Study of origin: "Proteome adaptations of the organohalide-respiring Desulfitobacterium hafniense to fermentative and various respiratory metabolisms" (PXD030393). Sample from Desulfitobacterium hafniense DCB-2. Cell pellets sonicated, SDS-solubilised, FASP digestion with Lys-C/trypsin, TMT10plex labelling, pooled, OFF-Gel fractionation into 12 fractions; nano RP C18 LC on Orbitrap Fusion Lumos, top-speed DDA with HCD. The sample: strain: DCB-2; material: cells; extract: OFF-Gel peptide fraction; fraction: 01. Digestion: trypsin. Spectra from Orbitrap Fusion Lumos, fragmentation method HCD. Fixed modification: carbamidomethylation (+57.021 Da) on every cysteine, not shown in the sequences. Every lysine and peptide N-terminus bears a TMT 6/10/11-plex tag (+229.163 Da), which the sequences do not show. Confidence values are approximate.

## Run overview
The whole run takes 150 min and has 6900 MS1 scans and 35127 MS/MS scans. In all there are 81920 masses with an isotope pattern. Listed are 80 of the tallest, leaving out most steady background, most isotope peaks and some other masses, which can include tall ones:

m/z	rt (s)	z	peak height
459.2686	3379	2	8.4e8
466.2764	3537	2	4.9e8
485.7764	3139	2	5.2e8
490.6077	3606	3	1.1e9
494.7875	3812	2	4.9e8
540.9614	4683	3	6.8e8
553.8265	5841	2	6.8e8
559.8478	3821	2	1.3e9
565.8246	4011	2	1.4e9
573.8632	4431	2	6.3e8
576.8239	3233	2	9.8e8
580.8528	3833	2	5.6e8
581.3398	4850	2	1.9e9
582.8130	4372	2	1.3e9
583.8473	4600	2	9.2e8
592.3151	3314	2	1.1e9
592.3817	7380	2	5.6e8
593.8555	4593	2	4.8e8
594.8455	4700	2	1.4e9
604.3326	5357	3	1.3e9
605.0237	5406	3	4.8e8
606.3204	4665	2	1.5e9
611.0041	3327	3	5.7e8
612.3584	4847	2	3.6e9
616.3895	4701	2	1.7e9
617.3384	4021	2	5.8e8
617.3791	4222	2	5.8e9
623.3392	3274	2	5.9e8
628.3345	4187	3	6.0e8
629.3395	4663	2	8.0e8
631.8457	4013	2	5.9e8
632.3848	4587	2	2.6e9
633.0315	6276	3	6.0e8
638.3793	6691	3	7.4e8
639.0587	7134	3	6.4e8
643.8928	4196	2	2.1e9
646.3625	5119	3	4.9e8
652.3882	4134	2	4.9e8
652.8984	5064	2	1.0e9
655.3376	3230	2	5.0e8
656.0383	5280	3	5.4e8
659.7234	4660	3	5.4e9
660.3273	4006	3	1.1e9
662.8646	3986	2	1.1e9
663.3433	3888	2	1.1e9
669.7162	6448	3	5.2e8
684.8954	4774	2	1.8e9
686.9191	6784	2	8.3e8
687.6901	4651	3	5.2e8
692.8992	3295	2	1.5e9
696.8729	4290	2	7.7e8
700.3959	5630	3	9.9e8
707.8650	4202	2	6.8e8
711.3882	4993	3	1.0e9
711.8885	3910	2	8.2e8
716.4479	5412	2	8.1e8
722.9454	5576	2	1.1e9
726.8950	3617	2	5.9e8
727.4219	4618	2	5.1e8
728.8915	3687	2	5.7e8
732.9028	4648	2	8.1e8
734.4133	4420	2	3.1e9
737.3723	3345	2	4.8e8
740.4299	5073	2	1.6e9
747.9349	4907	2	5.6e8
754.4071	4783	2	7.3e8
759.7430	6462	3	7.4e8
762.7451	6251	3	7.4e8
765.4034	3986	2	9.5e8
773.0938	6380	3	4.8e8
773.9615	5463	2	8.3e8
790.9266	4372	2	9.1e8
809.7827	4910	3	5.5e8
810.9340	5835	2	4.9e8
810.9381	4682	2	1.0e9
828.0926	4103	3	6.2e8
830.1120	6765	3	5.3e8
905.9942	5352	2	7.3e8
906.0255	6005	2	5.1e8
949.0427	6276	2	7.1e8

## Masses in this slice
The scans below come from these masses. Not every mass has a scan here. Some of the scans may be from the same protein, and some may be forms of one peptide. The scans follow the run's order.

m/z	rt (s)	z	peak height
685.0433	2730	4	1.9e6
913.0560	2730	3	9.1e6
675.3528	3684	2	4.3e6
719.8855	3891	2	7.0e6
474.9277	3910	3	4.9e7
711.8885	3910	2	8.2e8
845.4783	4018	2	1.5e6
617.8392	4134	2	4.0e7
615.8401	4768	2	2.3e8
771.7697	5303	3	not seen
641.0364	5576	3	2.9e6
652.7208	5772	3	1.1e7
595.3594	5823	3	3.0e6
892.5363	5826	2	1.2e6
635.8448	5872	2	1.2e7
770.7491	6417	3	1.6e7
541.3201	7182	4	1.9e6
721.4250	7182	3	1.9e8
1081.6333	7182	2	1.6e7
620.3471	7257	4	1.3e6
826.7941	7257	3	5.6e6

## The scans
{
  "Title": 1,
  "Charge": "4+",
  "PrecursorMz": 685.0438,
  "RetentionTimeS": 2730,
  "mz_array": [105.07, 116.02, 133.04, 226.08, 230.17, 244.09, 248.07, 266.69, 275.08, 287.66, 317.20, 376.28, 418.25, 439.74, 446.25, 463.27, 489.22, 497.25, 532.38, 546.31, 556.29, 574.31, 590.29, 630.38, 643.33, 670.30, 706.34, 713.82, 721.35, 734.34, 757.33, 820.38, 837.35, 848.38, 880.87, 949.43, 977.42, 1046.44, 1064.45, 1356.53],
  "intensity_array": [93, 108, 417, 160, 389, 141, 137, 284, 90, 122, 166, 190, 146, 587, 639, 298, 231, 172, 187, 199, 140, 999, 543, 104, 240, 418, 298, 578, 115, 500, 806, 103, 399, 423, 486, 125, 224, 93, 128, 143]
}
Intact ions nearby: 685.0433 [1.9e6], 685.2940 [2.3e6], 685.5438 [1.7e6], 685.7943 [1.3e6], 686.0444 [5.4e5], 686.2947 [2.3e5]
Sequence: SEQCNESCSSCGEDCADRK (prob. 0.99)
Protein: Iron-sulfur cluster carrier protein (Dhaf_1985, B8FRB0)
Explained peaks: b(3) 574.31 | y(11)++ 757.33 | b(2) 446.25 | y(5)++ 439.74 | y(10)++ 713.82 | y(8)++ 590.29 | b(4) 734.34 | y(13)++ 880.87 | b(5) 848.38 | y(9)++ 670.30 | immonium C(cam) 133.04 | y(12)++ 837.35 | cleaved tag 230.17 | a(4) 706.34 | y(2)++ 266.69 | b(6) 977.42 | a(3) 546.31 | y(1) 376.28 | y(2) 532.38 | y(6)++ 497.25 | b(1) 317.20 | NE-H2O internal 226.08 | a(2) 418.25 | NE internal 244.09 | b(3)-H2O 556.29 | SC internal 248.07 | b(7) 1064.45 | a(6) 949.43 | y(3)-NH3 630.38 | a(5) 820.38 | b(7)-H2O 1046.44 | CN internal 275.08

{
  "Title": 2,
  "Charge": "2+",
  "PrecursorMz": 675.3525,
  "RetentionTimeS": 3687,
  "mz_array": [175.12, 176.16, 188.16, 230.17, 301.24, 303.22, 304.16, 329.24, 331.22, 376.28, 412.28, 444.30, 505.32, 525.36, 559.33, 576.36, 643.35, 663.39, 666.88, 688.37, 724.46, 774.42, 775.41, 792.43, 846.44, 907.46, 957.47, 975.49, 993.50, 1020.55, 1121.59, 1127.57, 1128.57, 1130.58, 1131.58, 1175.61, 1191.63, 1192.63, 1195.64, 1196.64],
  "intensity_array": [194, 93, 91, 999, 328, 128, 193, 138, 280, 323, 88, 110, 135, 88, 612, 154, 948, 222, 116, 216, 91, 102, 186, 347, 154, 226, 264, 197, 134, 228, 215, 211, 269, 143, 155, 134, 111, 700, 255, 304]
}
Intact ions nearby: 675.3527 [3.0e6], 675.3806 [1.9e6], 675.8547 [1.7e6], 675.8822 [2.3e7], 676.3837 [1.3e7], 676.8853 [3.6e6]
Sequence: VM(+15.99)IAQEEER (prob. 0.90)
Protein: Oxygen sensor histidine kinase NreB (Dhaf_1193, B8G136)
Explained peaks: cleaved tag 230.17 | precursor-CH4SO++ 643.35 | a(1) 301.24 | y(8)-CH4SO 957.47 | y(1) 175.12 | y(2) 304.16 | b(1) 329.24 | b(5)-CH4SO 724.46 | b(2)-CH4SO 412.28 | b(3)-CH4SO 525.36

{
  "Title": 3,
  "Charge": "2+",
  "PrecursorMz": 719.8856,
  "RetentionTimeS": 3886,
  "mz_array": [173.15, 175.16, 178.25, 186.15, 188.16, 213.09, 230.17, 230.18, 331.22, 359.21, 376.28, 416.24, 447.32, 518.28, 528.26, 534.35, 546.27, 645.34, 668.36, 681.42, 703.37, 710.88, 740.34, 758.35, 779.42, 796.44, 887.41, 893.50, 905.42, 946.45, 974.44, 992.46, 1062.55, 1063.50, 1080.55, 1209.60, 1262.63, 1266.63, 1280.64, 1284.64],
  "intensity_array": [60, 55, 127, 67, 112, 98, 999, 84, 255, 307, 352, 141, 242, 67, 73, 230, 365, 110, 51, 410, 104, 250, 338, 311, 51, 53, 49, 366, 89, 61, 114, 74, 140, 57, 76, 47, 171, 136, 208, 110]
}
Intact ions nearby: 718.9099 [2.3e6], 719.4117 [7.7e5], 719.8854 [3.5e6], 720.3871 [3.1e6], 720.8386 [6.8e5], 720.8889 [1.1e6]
Sequence: no reliable match

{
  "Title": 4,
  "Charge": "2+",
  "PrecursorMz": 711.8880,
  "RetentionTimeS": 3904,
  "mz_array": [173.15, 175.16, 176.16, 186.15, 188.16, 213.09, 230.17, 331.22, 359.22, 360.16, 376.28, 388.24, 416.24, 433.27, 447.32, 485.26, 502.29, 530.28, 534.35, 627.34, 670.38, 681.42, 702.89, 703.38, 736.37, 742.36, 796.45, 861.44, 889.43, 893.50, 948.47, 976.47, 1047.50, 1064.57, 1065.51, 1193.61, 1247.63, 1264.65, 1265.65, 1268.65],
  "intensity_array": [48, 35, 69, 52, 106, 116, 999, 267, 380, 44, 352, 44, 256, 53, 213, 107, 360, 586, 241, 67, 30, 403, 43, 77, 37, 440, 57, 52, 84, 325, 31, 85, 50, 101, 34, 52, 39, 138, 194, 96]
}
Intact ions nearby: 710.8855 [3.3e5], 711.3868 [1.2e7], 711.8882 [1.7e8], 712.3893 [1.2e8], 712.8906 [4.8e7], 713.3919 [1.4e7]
Sequence: EGNPDFSAK (prob. 0.99)
Protein: Iron-sulfur cluster carrier protein (Dhaf_1985, B8FRB0)
Explained peaks: cleaved tag 230.17 | b(3) 530.28 | b(5) 742.36 | y(4) 681.42 | b(1) 359.22 | a(3) 502.29 | y(1) 376.28 | y(6) 893.50 | a(1) 331.22 | b(2) 416.24 | y(3) 534.35 | y(2) 447.32 | PD internal 213.09 | y(8) 1064.57 | b(7) 976.47 | b(6) 889.43 | precursor-NH3++ 703.38 | b(4) 627.34 | y(5) 796.45 | a(6) 861.44 | b(8) 1047.50 | PDF internal 360.16 | a(2) 388.24 | precursor-H2O++ 702.89 | a(7) 948.47

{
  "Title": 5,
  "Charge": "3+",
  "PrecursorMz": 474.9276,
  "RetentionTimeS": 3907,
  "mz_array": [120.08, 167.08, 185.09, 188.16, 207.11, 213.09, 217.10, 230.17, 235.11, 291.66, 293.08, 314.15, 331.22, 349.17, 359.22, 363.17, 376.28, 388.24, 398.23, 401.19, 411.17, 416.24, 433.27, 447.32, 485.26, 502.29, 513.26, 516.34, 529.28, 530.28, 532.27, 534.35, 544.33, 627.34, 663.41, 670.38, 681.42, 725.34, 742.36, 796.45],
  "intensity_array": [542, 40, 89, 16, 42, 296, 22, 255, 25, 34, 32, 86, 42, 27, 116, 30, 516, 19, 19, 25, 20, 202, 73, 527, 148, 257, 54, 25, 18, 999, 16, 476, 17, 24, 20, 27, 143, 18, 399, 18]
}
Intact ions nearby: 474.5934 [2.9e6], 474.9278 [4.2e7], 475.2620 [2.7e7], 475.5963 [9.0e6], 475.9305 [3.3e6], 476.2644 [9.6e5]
The same neutral mass as scan 4, at another charge and at about the same time. Recurring here: scan 4's b(3), b(4), b(5), y(1), y(2), y(3), y(4) and y(5).
Sequence: EGNPDFSAK (prob. 0.99)
Protein: Iron-sulfur cluster carrier protein (Dhaf_1985, B8FRB0)
Explained peaks: b(3) 530.28 | immonium F 120.08 | y(2) 447.32 | y(1) 376.28 | y(3) 534.35 | b(5) 742.36 | PD internal 213.09 | a(3) 502.29 | cleaved tag 230.17 | b(2) 416.24 | y(4) 681.42 | b(1) 359.22 | PD-CO internal 185.09 | b(3)-NH3 513.26 | FS-CO internal 207.11 | a(1) 331.22 | y(3)-H2O 516.34 | FS internal 235.11 | b(4) 627.34 | FS-H2O internal 217.10 | y(4)-H2O 663.41 | b(2)-H2O 398.23 | a(2) 388.24 | y(5) 796.45 | b(5)-NH3 725.34

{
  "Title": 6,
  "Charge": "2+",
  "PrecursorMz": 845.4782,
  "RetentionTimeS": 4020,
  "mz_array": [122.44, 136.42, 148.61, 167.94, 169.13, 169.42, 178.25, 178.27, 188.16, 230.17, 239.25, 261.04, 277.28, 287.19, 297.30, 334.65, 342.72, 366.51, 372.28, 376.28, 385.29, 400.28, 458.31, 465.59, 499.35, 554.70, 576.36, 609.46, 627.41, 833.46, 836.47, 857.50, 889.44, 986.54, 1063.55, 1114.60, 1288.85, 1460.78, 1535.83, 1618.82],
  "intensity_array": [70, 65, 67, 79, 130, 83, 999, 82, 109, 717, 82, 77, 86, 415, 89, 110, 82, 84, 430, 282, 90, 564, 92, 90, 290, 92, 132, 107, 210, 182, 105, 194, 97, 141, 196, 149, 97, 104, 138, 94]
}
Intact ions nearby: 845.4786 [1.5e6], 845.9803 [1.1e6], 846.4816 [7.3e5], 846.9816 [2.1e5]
Sequence: GIVQTEEQAEK (prob. 0.99)
Protein: 4-diphosphocytidyl-2-C-methyl-D-erythritol kinase (ispE, B8FY51)
Explained peaks: cleaved tag 230.17 | b(2) 400.28 | a(2) 372.28 | b(1) 287.19 | b(3) 499.35 | y(1) 376.28 | b(4) 627.41 | y(7) 1063.55 | b(6) 857.50 | y(5) 833.46 | b(8) 1114.60 | b(7) 986.54 | y(3) 576.36 | precursor-H2O++ 836.47

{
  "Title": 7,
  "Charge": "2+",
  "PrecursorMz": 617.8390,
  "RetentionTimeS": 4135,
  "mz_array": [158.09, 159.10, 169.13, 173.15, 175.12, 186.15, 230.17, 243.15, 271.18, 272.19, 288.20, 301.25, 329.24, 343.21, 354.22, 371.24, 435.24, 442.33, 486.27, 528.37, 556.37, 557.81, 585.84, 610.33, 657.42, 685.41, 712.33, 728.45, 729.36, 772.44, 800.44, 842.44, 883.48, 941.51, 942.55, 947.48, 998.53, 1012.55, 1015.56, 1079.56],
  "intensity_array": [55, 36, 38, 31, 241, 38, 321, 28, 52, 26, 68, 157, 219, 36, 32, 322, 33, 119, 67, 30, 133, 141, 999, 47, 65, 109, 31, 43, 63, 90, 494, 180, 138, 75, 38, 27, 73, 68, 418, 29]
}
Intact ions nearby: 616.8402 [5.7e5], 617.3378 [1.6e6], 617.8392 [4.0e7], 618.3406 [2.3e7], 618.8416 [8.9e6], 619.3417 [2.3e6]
Sequence: VGM(+15.99)DELGLR (prob. 0.45)
Protein: Oxygen sensor histidine kinase NreB (Dhaf_1193, B8G136), if the peptide is right
Explained peaks: precursor-CH4SO++ 585.84 | cleaved tag 230.17 | y(1) 175.12 | b(1) 329.24 | y(8)-CH4SO 842.44 | a(1) 301.25 | b(7)-CH4SO 883.48 | y(2) 288.20 | y(1)-NH3 158.09 | y(2)-NH3 271.18 | b(7) 947.48

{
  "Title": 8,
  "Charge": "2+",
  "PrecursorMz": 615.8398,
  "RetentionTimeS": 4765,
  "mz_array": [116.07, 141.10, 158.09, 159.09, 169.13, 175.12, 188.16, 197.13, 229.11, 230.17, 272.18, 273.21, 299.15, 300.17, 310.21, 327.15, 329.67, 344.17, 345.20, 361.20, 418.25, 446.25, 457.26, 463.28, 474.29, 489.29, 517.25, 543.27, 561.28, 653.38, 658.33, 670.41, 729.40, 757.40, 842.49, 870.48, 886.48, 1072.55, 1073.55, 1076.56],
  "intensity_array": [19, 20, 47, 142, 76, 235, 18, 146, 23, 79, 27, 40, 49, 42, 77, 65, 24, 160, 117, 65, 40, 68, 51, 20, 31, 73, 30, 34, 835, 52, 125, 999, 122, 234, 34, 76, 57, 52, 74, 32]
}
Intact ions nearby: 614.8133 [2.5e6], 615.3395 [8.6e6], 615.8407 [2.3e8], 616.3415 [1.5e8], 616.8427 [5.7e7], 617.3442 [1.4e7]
Sequence: DTDPVIWR (prob. 0.99)
Protein: Iron-sulfur cluster carrier protein (Dhaf_1985, B8FRB0)
Explained peaks: y(5) 670.41 | b(3) 561.28 | y(1) 175.12 | b(5) 757.40 | y(2)-NH3 344.17 | PV internal 197.13 | immonium W 159.09 | b(4) 658.33 | a(5) 729.40 | b(1) 345.20 | cleaved tag 230.17 | PVI internal 310.21 | PV-CO internal 169.13 | b(6) 870.48 | b(2) 446.25 | y(2) 361.20 | y(7) 886.48 | y(5)-NH3 653.38 | y(3)-NH3 457.26 | y(1)-NH3 158.09 | IW internal 300.17 | a(2) 418.25 | a(6) 842.49 | b(3)-H2O 543.27 | y(3) 474.29 | IW-CO internal 272.18

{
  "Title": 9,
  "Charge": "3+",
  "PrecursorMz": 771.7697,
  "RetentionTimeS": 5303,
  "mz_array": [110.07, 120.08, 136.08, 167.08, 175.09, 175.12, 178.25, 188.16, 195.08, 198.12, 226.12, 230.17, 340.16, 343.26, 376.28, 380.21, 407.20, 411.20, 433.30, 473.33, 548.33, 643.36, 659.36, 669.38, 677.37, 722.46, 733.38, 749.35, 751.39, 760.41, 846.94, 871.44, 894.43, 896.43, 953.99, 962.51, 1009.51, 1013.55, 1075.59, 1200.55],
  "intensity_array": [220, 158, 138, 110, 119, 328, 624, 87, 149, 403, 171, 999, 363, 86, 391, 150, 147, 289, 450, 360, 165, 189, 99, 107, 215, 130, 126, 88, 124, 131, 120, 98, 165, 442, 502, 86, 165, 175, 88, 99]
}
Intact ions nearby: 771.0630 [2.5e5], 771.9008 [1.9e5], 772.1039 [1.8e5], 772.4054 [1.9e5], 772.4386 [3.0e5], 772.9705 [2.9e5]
Sequence: GYHTAILDADVTGPSIPK (prob. 0.60)
Protein: Iron-sulfur cluster carrier protein (Dhaf_1985, B8FRB0), if the peptide is right
Explained peaks: cleaved tag 230.17 | y(1) 376.28 | y(2) 473.33 | immonium H 110.07 | b(5)++ 380.21 | immonium Y 136.08

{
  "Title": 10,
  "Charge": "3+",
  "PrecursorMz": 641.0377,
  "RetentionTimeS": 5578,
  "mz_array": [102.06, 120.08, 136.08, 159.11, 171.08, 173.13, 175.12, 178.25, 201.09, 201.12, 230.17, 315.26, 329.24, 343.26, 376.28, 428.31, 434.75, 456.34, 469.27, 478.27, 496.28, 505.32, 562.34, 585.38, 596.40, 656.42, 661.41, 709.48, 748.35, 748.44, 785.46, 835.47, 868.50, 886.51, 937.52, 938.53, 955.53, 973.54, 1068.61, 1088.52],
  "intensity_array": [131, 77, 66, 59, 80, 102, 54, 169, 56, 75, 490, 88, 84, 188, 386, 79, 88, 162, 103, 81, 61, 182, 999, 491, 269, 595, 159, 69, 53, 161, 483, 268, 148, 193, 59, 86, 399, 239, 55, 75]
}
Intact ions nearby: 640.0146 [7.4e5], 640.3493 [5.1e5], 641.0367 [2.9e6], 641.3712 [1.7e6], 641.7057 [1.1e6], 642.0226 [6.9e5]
Sequence: ILEAETSISSVGEK (prob. 0.99)
Protein: Oxygen sensor histidine kinase NreB (Dhaf_1193, B8G136)
Explained peaks: y(3) 562.34 | b(4) 656.42 | b(3) 585.38 | cleaved tag 230.17 | b(5) 785.46 | b(7)-H2O 955.53 | y(1) 376.28 | y(6) 835.47 | b(7) 973.54 | b(6) 886.51 | b(1) 343.26 | y(2) 505.32 | b(2) 456.34 | y(5) 748.44 | y(4) 661.41 | b(6)-H2O 868.50 | immonium E 102.06 | SI-CO internal 173.13 | a(1) 315.26 | SI internal 201.12 | EA internal 201.09 | b(8)-H2O 1068.61

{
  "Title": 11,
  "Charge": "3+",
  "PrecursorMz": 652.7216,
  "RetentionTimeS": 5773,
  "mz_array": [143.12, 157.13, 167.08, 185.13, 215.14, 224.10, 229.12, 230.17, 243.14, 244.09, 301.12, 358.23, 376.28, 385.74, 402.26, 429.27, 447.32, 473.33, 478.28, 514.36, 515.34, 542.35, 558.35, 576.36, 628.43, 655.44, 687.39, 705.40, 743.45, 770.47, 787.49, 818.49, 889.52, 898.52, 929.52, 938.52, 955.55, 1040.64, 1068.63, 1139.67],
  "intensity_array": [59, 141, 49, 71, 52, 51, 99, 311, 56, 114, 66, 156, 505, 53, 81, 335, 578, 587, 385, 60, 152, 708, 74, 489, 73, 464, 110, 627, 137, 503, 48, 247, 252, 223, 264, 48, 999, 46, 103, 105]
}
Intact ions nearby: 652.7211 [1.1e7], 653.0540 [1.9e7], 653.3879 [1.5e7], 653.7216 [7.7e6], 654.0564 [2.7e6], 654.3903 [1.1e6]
Sequence: TAILDADVTGPSIPK (prob. 0.99)
Protein: Iron-sulfur cluster carrier protein (Dhaf_1985, B8FRB0)
Explained peaks: y(2) 473.33 | y(1) 376.28 | y(4)-H2O 655.44 | cleaved tag 230.17 | b(7) 929.52 | b(3) 515.34 | b(5) 743.45 | b(2) 402.26 | b(4) 628.43

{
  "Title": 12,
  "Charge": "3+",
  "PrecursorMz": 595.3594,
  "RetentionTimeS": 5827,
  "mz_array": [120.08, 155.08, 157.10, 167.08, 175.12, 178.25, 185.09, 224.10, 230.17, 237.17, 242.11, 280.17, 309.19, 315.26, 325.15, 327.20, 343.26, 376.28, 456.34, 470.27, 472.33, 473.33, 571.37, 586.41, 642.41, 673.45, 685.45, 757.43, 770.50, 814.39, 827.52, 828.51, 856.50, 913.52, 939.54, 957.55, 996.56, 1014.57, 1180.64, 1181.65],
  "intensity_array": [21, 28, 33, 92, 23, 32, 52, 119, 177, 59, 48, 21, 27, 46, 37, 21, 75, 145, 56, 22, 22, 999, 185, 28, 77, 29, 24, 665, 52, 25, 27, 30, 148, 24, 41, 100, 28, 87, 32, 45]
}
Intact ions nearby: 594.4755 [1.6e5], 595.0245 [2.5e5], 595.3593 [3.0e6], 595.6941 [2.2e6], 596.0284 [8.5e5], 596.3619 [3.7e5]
Against scan 11, the neutral mass is about 172.09 Da lighter. Shared peaks include that scan's y(1) and y(2). Shifted by that mass: that scan's b(3) to 343.26 (b(1) here), b(4) to 456.34 (b(2) here), b(5) to 571.37 (b(3) here), b(7) to 757.43 (b(5) here).
Sequence: ILDADVTGPSIPK (prob. 0.99)
Protein: Iron-sulfur cluster carrier protein (Dhaf_1985, B8FRB0)
Explained peaks: y(2) 473.33 | b(5) 757.43 | b(3) 571.37 | cleaved tag 230.17 | b(6) 856.50 | y(1) 376.28 | GPS-H2O internal 224.10 | b(7) 957.55 | PS-H2O internal 167.08 | b(8) 1014.57 | b(4) 642.41 | b(1) 343.26 | y(2)++ 237.17 | b(2) 456.34 | y(5) 770.50 | PS internal 185.09 | GPS internal 242.11 | a(1) 315.26 | b(10)-H2O isotope 1181.65 | b(7)-H2O 939.54 | PS-CO internal 157.10 | b(10)-H2O 1180.64 | a(6) 828.51 | y(4) 673.45 | b(8)-H2O 996.56 | y(3) 586.41 | GP internal 155.08 | y(6) 827.52

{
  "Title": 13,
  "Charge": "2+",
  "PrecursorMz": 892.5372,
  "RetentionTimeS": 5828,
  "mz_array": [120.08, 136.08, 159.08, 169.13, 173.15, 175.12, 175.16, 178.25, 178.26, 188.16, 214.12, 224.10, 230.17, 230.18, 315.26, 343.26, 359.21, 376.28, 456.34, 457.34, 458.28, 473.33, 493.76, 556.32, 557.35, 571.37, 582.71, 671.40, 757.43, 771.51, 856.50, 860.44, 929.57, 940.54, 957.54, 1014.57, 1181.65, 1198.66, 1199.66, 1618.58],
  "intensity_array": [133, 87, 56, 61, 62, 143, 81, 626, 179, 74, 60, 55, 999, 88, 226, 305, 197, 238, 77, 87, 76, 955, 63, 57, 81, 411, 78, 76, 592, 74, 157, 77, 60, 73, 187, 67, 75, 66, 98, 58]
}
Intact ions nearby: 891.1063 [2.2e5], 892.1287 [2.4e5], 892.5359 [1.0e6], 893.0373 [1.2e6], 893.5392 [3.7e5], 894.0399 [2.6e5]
The same neutral mass as scan 12, in a different charge state and at about the same time. Shared peaks include that scan's b(2), b(3), b(5), b(6), b(7), b(8), y(1) and y(2).
Sequence: ILDADVTGPSIPK (prob. 0.99)
Protein: Iron-sulfur cluster carrier protein (Dhaf_1985, B8FRB0)
Explained peaks: cleaved tag 230.17 | y(2) 473.33 | b(5) 757.43 | b(3) 571.37 | b(1) 343.26 | y(1) 376.28 | a(1) 315.26 | b(7) 957.54 | b(6) 856.50 | b(2) 456.34 | b(8) 1014.57 | b(10) 1198.66 | TG internal 159.08

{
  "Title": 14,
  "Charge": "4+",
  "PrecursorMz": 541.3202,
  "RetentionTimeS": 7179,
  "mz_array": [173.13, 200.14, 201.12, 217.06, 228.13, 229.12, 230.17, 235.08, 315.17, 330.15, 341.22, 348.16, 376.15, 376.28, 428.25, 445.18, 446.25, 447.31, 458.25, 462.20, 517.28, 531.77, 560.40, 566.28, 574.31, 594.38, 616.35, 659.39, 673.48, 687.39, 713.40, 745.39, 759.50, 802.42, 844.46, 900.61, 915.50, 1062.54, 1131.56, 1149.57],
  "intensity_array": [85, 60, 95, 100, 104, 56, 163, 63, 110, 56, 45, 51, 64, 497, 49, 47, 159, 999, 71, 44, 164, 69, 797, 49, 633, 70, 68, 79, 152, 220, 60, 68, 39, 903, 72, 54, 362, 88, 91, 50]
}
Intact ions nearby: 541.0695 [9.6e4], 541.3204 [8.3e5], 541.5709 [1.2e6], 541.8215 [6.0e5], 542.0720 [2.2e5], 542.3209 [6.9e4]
Sequence: SEAGIDIM(+15.99)SINLLLAK (prob. 0.99)
Protein: Iron-sulfur cluster carrier protein (Dhaf_1985, B8FRB0)
Explained peaks: y(2) 447.31 | b(6) 802.42 | y(3) 560.40 | b(4) 574.31 | y(1) 376.28 | b(7) 915.50 | b(5) 687.39 | b(3) 517.28 | cleaved tag 230.17 | b(2) 446.25 | y(4) 673.48 | SIN internal 315.17 | IN internal 228.13 | M(+15.99)S-H2O internal 217.06 | SI internal 201.12 | b(9)-H2O 1131.56 | b(8) 1062.54 | SI-CO internal 173.13 | a(5) 659.39 | DIM(+15.99) internal 376.15 | M(+15.99)S internal 235.08 | IN-CO internal 200.14 | ID internal 229.12 | IM(+15.99)S-H2O internal 330.15 | y(6) 900.61 | IM(+15.99)S internal 348.16 | b(9) 1149.57 | SINL internal 428.25 | INL internal 341.22 | M(+15.99)SIN internal 462.20

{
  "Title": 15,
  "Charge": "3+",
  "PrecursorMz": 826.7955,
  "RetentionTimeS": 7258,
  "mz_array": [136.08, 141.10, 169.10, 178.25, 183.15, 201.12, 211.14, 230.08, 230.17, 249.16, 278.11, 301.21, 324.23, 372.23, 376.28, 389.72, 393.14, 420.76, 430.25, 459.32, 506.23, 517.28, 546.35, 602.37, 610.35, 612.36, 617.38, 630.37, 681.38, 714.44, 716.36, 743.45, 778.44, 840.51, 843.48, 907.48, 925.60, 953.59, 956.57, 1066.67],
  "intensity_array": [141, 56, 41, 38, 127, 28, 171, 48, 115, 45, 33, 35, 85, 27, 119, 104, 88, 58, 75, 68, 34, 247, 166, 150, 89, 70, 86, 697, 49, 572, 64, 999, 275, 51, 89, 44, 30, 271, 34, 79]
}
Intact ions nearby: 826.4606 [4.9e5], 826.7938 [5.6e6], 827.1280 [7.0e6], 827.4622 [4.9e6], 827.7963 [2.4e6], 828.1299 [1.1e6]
Sequence: AESLIPLLYNDLEPASM(+15.99)K (prob. 0.99)
Protein: 4-diphosphocytidyl-2-C-methyl-D-erythritol kinase (ispE, B8FY51)
Explained peaks: b(5) 743.45 | b(4) 630.37 | y(5)-CH4SO 714.44 | y(5) 778.44 | b(7) 953.59 | b(3) 517.28 | IP internal 211.14 | y(3)-CH4SO 546.35 | a(4) 602.37 | immonium Y 136.08 | IP-CO internal 183.15 | y(1) 376.28 | cleaved tag 230.17 | y(5)++ 389.72 | y(6)-CH4SO 843.48 | y(3) 610.35 | YND internal 393.14 | y(4)-CH4SO 617.38 | LIP internal 324.23 | b(8) 1066.67 | b(2) 430.25 | b(4)-H2O 612.36 | y(2)-CH4SO 459.32 | PLLYND internal 716.36 | PA-CO internal 141.10 | b(6) 840.51 | y(4) 681.38 | ND internal 230.08 | y(6) 907.48 | PA internal 169.10 | b(1) 301.21 | LYND internal 506.23 | y(7)-CH4SO 956.57 | YN internal 278.11 | a(7) 925.60 | SL internal 201.12

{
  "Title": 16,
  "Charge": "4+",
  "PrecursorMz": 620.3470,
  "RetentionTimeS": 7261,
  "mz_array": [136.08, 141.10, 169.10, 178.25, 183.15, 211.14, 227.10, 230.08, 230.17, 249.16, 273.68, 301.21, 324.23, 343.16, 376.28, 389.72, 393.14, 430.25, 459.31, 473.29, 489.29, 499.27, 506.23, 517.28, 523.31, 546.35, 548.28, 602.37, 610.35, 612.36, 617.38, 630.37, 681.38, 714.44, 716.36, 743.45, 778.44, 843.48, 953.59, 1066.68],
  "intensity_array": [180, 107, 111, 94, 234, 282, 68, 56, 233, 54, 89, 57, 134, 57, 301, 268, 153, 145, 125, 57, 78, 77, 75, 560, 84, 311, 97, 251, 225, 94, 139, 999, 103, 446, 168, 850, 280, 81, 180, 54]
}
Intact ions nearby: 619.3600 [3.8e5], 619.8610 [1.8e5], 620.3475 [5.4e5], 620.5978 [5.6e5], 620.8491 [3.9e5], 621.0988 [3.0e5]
The same neutral mass as scan 15, at another charge and at about the same time. The peaks in common include that scan's b(5), b(7), b(8), y(1), y(3), y(4), y(5) and y(5)++.
Sequence: AESLIPLLYNDLEPASM(+15.99)K (prob. 0.99)
Protein: 4-diphosphocytidyl-2-C-methyl-D-erythritol kinase (ispE, B8FY51)
Explained peaks: b(4) 630.37 | b(5) 743.45 | b(3) 517.28 | y(5)-CH4SO 714.44 | y(3)-CH4SO 546.35 | y(1) 376.28 | IP internal 211.14 | y(5) 778.44 | y(5)++ 389.72 | a(4) 602.37 | IP-CO internal 183.15 | cleaved tag 230.17 | y(3) 610.35 | immonium Y 136.08 | b(7) 953.59 | PLLYND internal 716.36 | YND internal 393.14 | b(2) 430.25 | y(4)-CH4SO 617.38 | LIP internal 324.23 | y(2)-CH4SO 459.31 | PA internal 169.10 | PA-CO internal 141.10 | y(4) 681.38 | b(4)-H2O 612.36 | y(2) 523.31 | y(6)-CH4SO 843.48 | a(3) 489.29 | b(3)-H2O 499.27 | LYND internal 506.23 | EP internal 227.10 | NDL internal 343.16 | b(1) 301.21 | ND internal 230.08 | b(8) 1066.68

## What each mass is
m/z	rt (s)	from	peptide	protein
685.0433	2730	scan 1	SEQCNESCSSCGEDCADRK	Iron-sulfur cluster carrier protein (B8FRB0)
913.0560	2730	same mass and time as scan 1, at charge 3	SEQCNESCSSCGEDCADRK	Iron-sulfur cluster carrier protein (B8FRB0)
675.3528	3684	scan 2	VM(+15.99)IAQEEER	Oxygen sensor histidine kinase NreB (B8G136)
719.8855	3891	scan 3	unknown	-
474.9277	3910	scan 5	EGNPDFSAK	Iron-sulfur cluster carrier protein (B8FRB0)
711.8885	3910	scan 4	EGNPDFSAK	Iron-sulfur cluster carrier protein (B8FRB0)
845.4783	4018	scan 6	GIVQTEEQAEK	ispE
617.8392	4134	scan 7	VGM(+15.99)DELGLR (only a guess)	Oxygen sensor histidine kinase NreB (B8G136), if the peptide is right
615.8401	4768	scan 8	DTDPVIWR	Iron-sulfur cluster carrier protein (B8FRB0)
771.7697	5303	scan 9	GYHTAILDADVTGPSIPK (uncertain)	Iron-sulfur cluster carrier protein (B8FRB0), if the peptide is right
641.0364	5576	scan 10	ILEAETSISSVGEK	Oxygen sensor histidine kinase NreB (B8G136)
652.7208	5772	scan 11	TAILDADVTGPSIPK	Iron-sulfur cluster carrier protein (B8FRB0)
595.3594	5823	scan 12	ILDADVTGPSIPK	Iron-sulfur cluster carrier protein (B8FRB0)
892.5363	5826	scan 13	ILDADVTGPSIPK	Iron-sulfur cluster carrier protein (B8FRB0)
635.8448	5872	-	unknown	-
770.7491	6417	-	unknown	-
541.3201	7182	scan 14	SEAGIDIM(+15.99)SINLLLAK	Iron-sulfur cluster carrier protein (B8FRB0)
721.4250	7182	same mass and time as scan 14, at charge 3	SEAGIDIM(+15.99)SINLLLAK	Iron-sulfur cluster carrier protein (B8FRB0)
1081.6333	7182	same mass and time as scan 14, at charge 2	SEAGIDIM(+15.99)SINLLLAK	Iron-sulfur cluster carrier protein (B8FRB0)
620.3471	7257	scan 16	AESLIPLLYNDLEPASM(+15.99)K	ispE
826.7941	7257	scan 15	AESLIPLLYNDLEPASM(+15.99)K	ispE

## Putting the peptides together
- Scans 1, 4, 5, 8, 11, 12, 13 and 14: 6 peptides of Iron-sulfur cluster carrier protein (Dhaf_1985, B8FRB0). These scans cover residues 2-29, 69-83 and 103-126 of its 282 residues. Scan 9 may belong here too.
- Scans 2 and 10: 2 peptides of Oxygen sensor histidine kinase NreB (Dhaf_1193, B8G136). These scans cover residues 274-282 and 306-319 of its 497 residues. Scan 7 may belong here too.
- Scans 6, 15 and 16: 2 peptides of 4-diphosphocytidyl-2-C-methyl-D-erythritol kinase (ispE, B8FY51). These scans cover residues 206-223 and 255-265 of its 290 residues.